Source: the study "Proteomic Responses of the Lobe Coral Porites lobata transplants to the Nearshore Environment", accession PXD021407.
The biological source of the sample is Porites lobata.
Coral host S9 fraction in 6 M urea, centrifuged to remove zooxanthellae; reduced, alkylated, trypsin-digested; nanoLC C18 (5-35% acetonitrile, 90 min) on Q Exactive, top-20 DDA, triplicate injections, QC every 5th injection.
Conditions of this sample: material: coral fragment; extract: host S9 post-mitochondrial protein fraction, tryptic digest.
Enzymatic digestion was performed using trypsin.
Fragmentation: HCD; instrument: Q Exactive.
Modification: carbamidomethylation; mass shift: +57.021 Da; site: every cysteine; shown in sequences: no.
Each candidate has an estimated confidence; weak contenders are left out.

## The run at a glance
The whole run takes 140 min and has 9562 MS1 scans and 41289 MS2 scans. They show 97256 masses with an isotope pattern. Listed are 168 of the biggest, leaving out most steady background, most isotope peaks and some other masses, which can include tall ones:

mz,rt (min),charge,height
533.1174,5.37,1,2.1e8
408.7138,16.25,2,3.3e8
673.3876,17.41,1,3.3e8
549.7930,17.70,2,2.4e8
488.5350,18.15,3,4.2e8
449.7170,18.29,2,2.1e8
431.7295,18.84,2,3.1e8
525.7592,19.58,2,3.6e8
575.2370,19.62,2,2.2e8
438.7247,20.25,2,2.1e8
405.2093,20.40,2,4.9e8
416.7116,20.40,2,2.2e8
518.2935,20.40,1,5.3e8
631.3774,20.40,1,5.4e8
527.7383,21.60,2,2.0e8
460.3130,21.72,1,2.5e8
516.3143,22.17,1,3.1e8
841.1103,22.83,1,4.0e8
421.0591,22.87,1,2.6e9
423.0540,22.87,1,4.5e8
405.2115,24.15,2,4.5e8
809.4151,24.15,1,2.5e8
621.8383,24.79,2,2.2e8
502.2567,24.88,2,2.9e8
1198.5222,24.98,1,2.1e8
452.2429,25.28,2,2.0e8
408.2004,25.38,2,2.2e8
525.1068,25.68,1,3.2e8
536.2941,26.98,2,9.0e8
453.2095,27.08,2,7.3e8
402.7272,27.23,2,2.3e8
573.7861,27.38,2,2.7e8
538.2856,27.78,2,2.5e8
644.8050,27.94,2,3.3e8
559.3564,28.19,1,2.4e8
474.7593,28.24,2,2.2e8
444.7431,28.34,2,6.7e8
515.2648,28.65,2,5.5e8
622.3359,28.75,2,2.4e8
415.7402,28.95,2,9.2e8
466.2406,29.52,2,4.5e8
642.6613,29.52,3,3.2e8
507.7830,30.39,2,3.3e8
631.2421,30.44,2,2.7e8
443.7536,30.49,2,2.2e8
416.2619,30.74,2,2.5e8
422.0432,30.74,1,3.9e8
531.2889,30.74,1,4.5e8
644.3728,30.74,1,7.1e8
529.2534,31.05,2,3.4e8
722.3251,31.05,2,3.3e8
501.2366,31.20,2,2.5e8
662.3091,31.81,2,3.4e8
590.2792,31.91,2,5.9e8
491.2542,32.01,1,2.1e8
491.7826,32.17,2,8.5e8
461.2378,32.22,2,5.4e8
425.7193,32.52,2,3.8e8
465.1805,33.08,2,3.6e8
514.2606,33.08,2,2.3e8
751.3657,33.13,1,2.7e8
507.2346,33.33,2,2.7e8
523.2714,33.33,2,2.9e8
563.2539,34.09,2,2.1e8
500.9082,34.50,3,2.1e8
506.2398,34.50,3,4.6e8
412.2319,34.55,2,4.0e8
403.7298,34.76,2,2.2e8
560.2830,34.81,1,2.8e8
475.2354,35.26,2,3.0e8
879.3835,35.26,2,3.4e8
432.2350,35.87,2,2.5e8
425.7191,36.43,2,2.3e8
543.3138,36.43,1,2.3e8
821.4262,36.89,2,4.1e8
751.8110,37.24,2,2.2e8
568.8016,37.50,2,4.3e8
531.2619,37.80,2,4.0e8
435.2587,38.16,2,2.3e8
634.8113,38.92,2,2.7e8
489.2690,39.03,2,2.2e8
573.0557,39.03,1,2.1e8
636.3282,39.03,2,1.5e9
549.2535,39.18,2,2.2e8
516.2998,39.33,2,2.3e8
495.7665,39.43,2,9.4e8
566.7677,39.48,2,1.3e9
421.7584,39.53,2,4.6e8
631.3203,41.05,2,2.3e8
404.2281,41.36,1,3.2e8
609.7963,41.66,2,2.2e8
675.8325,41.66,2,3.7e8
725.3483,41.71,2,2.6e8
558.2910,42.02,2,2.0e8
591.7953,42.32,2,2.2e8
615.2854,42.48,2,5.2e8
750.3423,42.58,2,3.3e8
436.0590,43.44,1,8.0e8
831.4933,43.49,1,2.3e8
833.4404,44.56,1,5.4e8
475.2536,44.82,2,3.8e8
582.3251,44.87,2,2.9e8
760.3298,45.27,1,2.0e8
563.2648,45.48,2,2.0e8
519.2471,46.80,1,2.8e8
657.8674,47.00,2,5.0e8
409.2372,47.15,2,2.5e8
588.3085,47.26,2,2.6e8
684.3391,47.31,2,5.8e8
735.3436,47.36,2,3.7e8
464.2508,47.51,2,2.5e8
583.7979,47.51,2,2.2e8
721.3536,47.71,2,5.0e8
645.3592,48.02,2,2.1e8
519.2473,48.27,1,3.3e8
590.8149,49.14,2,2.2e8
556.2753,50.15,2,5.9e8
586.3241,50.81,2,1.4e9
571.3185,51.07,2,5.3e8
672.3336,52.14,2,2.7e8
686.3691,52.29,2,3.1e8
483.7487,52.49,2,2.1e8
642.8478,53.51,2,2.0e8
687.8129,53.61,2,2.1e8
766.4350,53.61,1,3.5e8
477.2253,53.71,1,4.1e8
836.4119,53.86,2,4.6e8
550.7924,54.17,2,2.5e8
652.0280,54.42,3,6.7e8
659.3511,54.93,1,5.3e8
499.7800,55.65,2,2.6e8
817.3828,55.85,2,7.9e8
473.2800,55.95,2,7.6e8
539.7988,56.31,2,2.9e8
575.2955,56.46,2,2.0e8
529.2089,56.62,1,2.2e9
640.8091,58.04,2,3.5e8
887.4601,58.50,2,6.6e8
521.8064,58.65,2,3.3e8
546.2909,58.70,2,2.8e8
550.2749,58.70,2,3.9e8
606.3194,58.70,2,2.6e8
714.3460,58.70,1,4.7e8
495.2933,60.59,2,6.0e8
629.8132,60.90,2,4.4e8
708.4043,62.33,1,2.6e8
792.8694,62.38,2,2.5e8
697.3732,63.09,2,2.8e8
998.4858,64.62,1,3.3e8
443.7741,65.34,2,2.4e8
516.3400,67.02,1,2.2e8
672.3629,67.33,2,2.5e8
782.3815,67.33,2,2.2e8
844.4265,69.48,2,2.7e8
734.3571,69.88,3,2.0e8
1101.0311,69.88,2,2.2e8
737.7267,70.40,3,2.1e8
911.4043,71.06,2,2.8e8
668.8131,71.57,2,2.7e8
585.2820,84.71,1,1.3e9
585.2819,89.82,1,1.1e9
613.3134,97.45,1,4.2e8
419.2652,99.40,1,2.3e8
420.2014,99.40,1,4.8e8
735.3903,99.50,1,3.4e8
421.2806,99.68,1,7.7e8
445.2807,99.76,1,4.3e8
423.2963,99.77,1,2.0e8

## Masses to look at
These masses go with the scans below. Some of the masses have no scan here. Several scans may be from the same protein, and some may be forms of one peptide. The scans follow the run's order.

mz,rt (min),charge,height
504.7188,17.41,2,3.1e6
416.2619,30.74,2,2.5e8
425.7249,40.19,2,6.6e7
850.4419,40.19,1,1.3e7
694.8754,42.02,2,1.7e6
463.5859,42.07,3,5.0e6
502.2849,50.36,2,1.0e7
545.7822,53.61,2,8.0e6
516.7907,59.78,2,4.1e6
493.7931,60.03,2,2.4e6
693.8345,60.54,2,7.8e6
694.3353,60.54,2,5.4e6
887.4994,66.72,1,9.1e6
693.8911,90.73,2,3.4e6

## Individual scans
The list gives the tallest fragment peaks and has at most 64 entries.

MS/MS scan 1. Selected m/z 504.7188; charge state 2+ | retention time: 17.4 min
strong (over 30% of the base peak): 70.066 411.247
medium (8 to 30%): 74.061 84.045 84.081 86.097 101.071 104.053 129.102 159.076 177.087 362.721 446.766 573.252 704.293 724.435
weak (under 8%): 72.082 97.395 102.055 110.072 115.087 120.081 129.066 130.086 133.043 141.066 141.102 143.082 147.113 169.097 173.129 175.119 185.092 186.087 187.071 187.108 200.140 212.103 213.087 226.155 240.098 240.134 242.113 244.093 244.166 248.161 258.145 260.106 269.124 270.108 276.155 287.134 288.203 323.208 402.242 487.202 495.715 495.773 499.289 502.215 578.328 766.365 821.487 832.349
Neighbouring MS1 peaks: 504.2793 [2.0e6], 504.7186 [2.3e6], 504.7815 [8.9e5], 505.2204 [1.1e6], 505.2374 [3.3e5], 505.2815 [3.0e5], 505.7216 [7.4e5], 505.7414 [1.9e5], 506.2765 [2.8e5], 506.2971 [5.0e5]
First choice: KEEDAMQTG (confidence 0.80)
From: mitogen-activated protein kinase (PLOB_00041957, A0ABN8PHY1), if the peptide is right
Fragment matches:
74.06  Imm-T
84.05  Imm-E-H2O
84.08  Imm-K-NH3
101.07  Imm-Q
102.06  Imm-E
104.05  Imm-M
159.08  y2-H2O
177.09  y2
240.13  b2-H2O
258.15  b2
287.13  y3-H2O
495.72  p-H2O^2
502.22  b4
573.25  b5
704.29  b6
832.35  b7

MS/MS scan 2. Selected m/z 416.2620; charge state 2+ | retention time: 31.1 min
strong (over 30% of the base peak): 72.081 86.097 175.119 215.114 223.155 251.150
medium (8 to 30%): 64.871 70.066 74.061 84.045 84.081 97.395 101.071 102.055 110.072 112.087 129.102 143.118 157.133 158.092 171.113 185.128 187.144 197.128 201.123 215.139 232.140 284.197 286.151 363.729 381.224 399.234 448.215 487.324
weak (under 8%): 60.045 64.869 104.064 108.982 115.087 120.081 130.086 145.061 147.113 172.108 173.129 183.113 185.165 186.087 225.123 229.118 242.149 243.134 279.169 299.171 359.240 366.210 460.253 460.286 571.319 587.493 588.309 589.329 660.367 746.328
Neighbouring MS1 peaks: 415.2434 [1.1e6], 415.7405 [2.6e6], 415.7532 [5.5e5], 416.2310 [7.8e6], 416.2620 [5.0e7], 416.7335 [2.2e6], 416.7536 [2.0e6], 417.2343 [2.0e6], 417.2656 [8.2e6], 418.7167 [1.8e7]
First choice: no confident match

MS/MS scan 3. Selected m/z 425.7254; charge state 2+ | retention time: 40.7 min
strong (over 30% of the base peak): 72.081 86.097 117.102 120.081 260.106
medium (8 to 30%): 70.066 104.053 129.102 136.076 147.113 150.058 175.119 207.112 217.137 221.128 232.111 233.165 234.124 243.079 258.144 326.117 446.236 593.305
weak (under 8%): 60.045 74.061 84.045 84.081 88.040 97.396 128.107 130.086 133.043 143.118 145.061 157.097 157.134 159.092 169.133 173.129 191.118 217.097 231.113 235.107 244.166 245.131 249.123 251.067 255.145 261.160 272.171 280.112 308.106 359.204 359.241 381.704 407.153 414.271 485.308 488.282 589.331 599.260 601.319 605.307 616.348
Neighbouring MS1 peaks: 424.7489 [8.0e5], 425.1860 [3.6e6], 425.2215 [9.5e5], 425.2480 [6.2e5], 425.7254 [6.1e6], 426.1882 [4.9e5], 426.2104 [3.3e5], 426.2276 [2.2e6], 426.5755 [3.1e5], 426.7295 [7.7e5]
First choice: SGLFSSPR (confidence 0.99)
From: Rhodanese domain-containing protein (PLOB_00011392, A0ABN8NE67)
Fragment matches:
60.05  a1
70.07  Imm-P
86.10  Imm-L/I
120.08  Imm-F
145.06  b2
175.12  y1
255.15  y2-NH3
258.14  b3
272.17  y2
359.20  y3
446.24  y4
593.31  y5

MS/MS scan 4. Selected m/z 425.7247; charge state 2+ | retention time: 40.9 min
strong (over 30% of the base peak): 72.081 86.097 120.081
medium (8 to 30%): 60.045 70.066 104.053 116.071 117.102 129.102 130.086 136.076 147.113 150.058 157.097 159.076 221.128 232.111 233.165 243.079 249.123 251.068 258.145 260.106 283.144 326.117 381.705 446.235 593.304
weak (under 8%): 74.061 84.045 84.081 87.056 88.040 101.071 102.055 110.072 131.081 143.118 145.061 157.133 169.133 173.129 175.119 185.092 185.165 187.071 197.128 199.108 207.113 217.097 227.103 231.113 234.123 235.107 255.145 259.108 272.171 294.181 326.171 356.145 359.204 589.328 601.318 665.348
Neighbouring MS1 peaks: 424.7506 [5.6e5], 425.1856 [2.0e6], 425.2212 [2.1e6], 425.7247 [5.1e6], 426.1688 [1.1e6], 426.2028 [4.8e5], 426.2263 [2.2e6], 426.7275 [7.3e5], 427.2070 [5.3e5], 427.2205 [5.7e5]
The same precursor as scan 3 and at about the same time. Shared peaks include scan 3's b2, b3, y1, y2, y3, y4 and y5.
First choice: SGLFSSPR (confidence 0.99)
From: Rhodanese domain-containing protein (PLOB_00011392, A0ABN8NE67)
Fragment matches:
60.05  a1
70.07  Imm-P
86.10  Imm-L/I
120.08  Imm-F
145.06  b2
175.12  y1
255.15  y2-NH3
258.15  b3
272.17  y2
359.20  y3
446.24  y4
593.30  y5

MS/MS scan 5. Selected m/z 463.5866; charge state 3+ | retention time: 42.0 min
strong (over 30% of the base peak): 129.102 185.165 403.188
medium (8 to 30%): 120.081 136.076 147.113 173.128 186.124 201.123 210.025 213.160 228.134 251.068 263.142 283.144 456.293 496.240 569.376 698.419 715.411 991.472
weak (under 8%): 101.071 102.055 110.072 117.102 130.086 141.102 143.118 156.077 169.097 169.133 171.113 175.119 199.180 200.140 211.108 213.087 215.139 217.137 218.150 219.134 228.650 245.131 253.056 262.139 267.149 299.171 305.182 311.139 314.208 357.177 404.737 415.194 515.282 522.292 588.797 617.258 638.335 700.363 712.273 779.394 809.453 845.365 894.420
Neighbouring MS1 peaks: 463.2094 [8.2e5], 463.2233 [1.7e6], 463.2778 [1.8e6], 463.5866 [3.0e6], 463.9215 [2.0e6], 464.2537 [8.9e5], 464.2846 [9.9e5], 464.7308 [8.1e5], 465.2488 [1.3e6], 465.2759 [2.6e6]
First choice: LVGKPDQEFLDK (confidence 0.99)
From: mitogen-activated protein kinase (PLOB_00041957, A0ABN8PHY1)
Fragment matches:
101.07  Imm-Q
102.06  Imm-E
120.08  Imm-F
129.10  y1-H2O
130.09  y1-NH3
147.11  y1
185.17  a2
213.16  b2
262.14  y2
496.24  y8^2
522.29  y4
588.80  y10^2
617.26  int. PDQEF
638.34  y11^2
779.39  y6
894.42  y7
991.47  y8

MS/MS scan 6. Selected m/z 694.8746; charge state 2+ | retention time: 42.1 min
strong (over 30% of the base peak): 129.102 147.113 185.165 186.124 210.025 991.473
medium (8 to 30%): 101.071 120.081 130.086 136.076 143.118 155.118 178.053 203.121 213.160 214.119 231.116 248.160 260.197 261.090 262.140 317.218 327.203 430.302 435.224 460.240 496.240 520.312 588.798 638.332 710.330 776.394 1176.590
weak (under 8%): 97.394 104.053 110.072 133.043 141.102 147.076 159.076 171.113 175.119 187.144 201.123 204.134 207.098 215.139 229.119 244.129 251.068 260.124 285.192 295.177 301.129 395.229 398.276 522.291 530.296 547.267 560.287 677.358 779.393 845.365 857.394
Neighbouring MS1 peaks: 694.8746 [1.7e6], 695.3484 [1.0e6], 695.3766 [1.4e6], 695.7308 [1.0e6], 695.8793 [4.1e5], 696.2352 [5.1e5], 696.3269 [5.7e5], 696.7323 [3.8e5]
Same neutral mass as scan 5, in a different charge state and at about the same time. Shared peaks include that scan's y1, y2, y4, y6, y8, y8^2, y10^2 and y11^2.
First choice: LVGKPDQEFLDK (confidence 0.99)
From: mitogen-activated protein kinase (PLOB_00041957, A0ABN8PHY1)
Fragment matches:
101.07  Imm-Q
120.08  Imm-F
129.10  y1-H2O
130.09  y1-NH3
147.11  y1
185.17  a2
213.16  b2
244.13  y2-H2O
262.14  y2
285.19  int. VGK
398.28  b4
496.24  y8^2
522.29  y4
560.29  y9^2
588.80  y10^2
638.33  y11^2
779.39  y6
991.47  y8
1176.59  y10

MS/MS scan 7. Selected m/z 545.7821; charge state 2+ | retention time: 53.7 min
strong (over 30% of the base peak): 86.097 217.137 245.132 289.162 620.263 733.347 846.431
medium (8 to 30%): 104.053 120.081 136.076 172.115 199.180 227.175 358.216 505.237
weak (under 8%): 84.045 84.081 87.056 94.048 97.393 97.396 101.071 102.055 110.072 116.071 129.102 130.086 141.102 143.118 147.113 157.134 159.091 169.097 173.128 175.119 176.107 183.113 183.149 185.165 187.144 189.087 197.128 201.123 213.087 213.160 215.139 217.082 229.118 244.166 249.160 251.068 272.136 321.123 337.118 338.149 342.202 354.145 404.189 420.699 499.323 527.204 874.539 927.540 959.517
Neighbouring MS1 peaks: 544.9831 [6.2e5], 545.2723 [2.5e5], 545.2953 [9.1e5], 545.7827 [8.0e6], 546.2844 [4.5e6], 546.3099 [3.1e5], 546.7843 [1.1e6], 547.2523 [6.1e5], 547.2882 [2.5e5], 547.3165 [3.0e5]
First choice: MLLLDTDNR (confidence 0.99)
From: mitogen-activated protein kinase (PLOB_00041957, A0ABN8PHY1)
Fragment matches:
86.10  Imm-L/I
87.06  Imm-N
104.05  Imm-M
175.12  y1
189.09  int. DT-CO
199.18  int. LL-CO
201.12  int. LD-CO
217.08  int. DT
217.14  a2
227.18  int. LL
229.12  int. LD
245.13  b2
272.14  y2-NH3
289.16  y2
342.20  int. LLD
358.22  b3
404.19  y3
505.24  y4
620.26  y5
733.35  y6
846.43  y7
959.52  y8

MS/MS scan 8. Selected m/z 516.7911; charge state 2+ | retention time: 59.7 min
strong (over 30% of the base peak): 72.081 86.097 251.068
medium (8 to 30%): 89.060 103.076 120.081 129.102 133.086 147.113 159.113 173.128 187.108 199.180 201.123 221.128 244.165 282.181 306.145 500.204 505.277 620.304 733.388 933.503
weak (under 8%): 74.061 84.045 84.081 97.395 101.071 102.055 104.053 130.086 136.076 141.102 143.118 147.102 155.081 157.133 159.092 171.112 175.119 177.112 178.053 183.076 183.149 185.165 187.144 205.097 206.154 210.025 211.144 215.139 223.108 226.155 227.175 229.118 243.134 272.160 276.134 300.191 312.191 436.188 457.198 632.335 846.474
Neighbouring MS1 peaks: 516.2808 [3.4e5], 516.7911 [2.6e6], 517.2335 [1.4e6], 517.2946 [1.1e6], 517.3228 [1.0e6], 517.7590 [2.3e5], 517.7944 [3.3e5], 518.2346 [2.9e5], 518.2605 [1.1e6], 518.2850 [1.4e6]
First choice: VSILDGGFPK (confidence 0.99)
From: Rhodanese domain-containing protein (PLOB_00011392, A0ABN8NE67)
Fragment matches:
72.08  Imm-V
84.08  Imm-K-NH3
86.10  Imm-L/I
120.08  Imm-F
129.10  y1-H2O
130.09  y1-NH3
147.11  y1
159.11  a2
173.13  int. SI-CO
187.11  b2
199.18  int. IL-CO
201.12  int. SI
205.10  int. GF
226.16  y2-H2O
227.18  int. IL
229.12  int. LD
244.17  y2
282.18  b3-H2O
300.19  b3
505.28  y5
620.30  y6
733.39  y7
846.47  y8
933.50  y9

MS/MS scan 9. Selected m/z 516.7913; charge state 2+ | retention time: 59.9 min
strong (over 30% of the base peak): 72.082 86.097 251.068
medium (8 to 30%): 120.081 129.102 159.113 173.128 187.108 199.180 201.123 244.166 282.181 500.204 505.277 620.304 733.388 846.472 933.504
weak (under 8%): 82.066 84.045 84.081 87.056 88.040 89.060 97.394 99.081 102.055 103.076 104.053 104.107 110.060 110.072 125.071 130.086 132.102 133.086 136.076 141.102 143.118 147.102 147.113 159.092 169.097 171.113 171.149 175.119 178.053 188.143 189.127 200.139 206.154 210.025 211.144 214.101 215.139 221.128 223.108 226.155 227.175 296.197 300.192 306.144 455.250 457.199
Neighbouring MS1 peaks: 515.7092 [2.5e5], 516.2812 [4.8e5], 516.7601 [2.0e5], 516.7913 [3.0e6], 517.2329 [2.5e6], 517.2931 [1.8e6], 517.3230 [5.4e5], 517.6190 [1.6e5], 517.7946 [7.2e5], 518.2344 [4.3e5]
The same precursor as scan 8 and at about the same time. The peaks in common include that scan's b3, y1, y2, y5, y6, y7, y8 and y9.
First choice: VSILDGGFPK (confidence 0.99)
From: Rhodanese domain-containing protein (PLOB_00011392, A0ABN8NE67)
Fragment matches:
72.08  Imm-V
84.08  Imm-K-NH3
86.10  Imm-L/I
88.04  Imm-D
120.08  Imm-F
129.10  y1-H2O
130.09  y1-NH3
147.11  y1
159.11  a2
169.10  b2-H2O
173.13  int. SI-CO
187.11  b2
199.18  int. IL-CO
201.12  int. SI
226.16  y2-H2O
227.18  int. IL
244.17  y2
282.18  b3-H2O
300.19  b3
505.28  y5
620.30  y6
733.39  y7
846.47  y8
933.50  y9

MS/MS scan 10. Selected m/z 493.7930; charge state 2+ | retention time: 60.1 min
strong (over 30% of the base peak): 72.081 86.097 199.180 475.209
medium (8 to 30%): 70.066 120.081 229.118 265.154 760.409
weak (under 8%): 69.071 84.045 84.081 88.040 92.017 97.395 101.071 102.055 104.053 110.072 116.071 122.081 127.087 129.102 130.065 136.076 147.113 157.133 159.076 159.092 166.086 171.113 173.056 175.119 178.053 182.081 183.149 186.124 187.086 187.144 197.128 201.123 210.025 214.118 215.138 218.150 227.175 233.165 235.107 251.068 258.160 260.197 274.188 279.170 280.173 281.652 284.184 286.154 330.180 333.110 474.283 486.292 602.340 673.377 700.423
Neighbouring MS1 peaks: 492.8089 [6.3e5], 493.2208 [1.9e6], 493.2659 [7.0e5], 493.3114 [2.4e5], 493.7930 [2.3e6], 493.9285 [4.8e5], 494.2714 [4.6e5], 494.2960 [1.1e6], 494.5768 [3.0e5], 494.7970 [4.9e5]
First choice: LISAQWLR (confidence 0.65)
From: Rhodanese domain-containing protein (PLOB_00011392, A0ABN8NE67), if the peptide is right
Fragment matches:
84.05  Imm-Q-NH3
86.10  Imm-L/I
101.07  Imm-Q
159.09  Imm-W
175.12  y1
199.18  a2
227.18  b2
474.28  y3
602.34  y4
673.38  y5
760.41  y6

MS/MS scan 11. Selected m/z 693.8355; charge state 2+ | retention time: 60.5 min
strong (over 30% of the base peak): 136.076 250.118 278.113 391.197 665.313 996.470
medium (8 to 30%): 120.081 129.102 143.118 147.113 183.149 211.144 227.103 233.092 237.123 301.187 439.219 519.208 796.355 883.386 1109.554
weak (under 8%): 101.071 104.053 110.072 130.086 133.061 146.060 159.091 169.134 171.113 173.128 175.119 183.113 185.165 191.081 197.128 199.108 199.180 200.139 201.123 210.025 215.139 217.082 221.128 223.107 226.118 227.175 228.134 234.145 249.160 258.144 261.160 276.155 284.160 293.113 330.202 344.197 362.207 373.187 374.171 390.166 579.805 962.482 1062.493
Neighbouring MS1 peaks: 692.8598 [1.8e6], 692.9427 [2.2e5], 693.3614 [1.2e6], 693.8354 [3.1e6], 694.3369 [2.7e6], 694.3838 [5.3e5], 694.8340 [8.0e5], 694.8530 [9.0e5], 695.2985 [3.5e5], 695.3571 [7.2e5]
First choice: NYILSMPEYEK (confidence 0.99)
From: mitogen-activated protein kinase (PLOB_00041957, A0ABN8PHY1)
Fragment matches:
104.05  Imm-M
129.10  y1-H2O
130.09  y1-NH3
136.08  Imm-Y
147.11  y1
173.13  int. LS-CO
183.11  int. LS-H2O
199.11  int. PE-CO
199.18  int. IL-CO
201.12  int. LS
227.10  int. PE
227.18  int. IL
250.12  a2
258.14  y2-H2O
276.16  y2
278.11  b2
293.11  int. EY
373.19  b3-H2O
374.17  b3-NH3
390.17  y6-NH3^2
391.20  b3
439.22  y3
519.21  int. PEYE
665.31  y5
796.36  y6
883.39  y7
996.47  y8
1109.55  y9

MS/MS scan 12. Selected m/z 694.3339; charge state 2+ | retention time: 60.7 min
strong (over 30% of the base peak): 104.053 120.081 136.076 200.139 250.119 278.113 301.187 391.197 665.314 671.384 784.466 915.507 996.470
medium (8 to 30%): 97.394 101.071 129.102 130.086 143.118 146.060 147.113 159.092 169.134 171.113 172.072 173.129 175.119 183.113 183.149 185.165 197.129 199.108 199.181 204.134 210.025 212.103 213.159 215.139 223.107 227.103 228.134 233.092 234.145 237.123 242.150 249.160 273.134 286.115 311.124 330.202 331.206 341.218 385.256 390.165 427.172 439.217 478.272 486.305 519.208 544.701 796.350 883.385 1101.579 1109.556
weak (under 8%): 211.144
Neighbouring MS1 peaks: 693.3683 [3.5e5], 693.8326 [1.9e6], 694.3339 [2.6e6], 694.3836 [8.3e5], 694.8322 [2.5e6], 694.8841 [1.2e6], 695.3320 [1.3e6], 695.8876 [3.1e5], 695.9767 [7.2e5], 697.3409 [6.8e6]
First choice: NYILSMPEYEK at M+1 (confidence 0.99)
From: mitogen-activated protein kinase (PLOB_00041957, A0ABN8PHY1)
Fragment matches:
104.05  Imm-M
129.10  y1-H2O
130.09  y1-NH3
136.08  Imm-Y
147.11  y1
250.12  a2
278.11  b2
390.17  y6-NH3^2
391.20  b3
439.22  y3
519.21  int. PEYE
665.31  y5
796.35  y6
883.39  y7
996.47  y8
1109.56  y9

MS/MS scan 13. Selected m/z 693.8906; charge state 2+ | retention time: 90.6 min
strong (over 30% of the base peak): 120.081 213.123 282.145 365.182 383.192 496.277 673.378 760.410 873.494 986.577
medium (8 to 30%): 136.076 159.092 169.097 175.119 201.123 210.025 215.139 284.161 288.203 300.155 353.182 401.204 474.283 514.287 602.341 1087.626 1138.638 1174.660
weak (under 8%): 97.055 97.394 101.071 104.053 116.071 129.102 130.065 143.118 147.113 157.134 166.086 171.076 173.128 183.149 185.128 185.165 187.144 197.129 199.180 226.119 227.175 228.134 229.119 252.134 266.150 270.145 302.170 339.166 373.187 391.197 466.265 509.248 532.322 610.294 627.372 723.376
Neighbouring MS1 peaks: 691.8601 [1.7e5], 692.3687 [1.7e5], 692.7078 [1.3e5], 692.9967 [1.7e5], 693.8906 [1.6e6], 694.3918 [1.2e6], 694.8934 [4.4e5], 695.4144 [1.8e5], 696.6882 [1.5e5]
First choice: [Acetyl]-AVSTLISAQWLR (confidence 0.99)
From: Rhodanese domain-containing protein (PLOB_00011392, A0ABN8NE67)
Fragment matches:
101.07  Imm-Q
159.09  Imm-W
173.13  int. IS-CO
175.12  y1
185.13  a2
187.14  int. TL-CO
197.13  int. TL-H2O
199.18  int. LI-CO
201.12  int. IS
213.12  b2
215.14  int. TL
227.18  int. LI
282.15  b3-H2O
284.16  int. STL-H2O
288.20  y2
300.16  b3
302.17  int. STL
383.19  b4-H2O
401.20  b4
474.28  y3
496.28  b5-H2O
514.29  b5
602.34  y4
627.37  b6
673.38  y5
760.41  y6
873.49  y7
986.58  y8
1087.63  y9
1174.66  y10

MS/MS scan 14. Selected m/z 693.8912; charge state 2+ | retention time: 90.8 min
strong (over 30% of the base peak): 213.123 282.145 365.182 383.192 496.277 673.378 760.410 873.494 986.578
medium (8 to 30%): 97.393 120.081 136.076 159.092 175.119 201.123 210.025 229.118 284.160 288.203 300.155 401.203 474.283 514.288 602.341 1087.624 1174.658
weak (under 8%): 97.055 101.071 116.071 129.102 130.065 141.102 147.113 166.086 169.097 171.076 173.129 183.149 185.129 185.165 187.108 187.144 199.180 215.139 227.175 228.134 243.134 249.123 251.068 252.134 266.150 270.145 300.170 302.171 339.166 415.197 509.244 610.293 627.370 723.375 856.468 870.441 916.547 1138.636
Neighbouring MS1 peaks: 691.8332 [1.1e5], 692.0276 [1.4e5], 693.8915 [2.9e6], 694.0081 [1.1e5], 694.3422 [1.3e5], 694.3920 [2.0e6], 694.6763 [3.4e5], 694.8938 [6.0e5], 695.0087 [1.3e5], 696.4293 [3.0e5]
The same precursor as scan 13 and at about the same time. Shared peaks include that scan's y3, y4, y5, y6, y7, y8, y9 and y10.
First choice: [Acetyl]-AVSTLISAQWLR (confidence 0.99)
From: Rhodanese domain-containing protein (PLOB_00011392, A0ABN8NE67)
Fragment matches:
101.07  Imm-Q
159.09  Imm-W
169.10  int. VS-H2O
173.13  int. IS-CO
175.12  y1
185.13  a2
187.11  int. VS
187.14  int. TL-CO
199.18  int. LI-CO
201.12  int. IS
213.12  b2
215.14  int. TL
227.18  int. LI
282.15  b3-H2O
284.16  int. STL-H2O
288.20  y2
300.16  b3
300.17  int. WL
302.17  int. STL
383.19  b4-H2O
401.20  b4
474.28  y3
496.28  b5-H2O
514.29  b5
602.34  y4
627.37  b6
673.38  y5
760.41  y6
856.47  y7-NH3
873.49  y7
986.58  y8
1087.62  y9
1174.66  y10

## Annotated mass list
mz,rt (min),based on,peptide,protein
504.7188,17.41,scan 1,KEEDAMQTG (uncertain),"mitogen-activated protein kinase (A0ABN8PHY1), if the peptide is right"
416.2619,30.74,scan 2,unassigned,-
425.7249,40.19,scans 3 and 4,SGLFSSPR,Rhodanese domain-containing protein (A0ABN8NE67)
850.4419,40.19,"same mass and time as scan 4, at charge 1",SGLFSSPR,Rhodanese domain-containing protein (A0ABN8NE67)
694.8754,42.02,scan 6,LVGKPDQEFLDK,mitogen-activated protein kinase (A0ABN8PHY1)
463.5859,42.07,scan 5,LVGKPDQEFLDK,mitogen-activated protein kinase (A0ABN8PHY1)
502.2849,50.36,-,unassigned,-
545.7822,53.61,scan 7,MLLLDTDNR,mitogen-activated protein kinase (A0ABN8PHY1)
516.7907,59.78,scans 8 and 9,VSILDGGFPK,Rhodanese domain-containing protein (A0ABN8NE67)
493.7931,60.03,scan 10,LISAQWLR (uncertain),"Rhodanese domain-containing protein (A0ABN8NE67), if the peptide is right"
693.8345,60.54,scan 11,NYILSMPEYEK,mitogen-activated protein kinase (A0ABN8PHY1)
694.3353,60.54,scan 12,NYILSMPEYEK at M+1,mitogen-activated protein kinase (A0ABN8PHY1)
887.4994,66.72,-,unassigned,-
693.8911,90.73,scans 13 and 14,[Acetyl]-AVSTLISAQWLR,Rhodanese domain-containing protein (A0ABN8NE67)

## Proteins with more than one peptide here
- Scans 3, 4, 8, 9, 13 and 14: 3 peptides of Rhodanese domain-containing protein (PLOB_00011392, A0ABN8NE67). These scans cover residues 2-13, 100-107 and 120-129 of its 290 residues. Scan 10 may belong here too.
- Scans 5, 6, 7, 11 and 12: 3 peptides of mitogen-activated protein kinase (PLOB_00041957, A0ABN8PHY1). These scans cover residues 238-249, 257-267 and 288-296 of its 361 residues. Scan 1 may belong here too.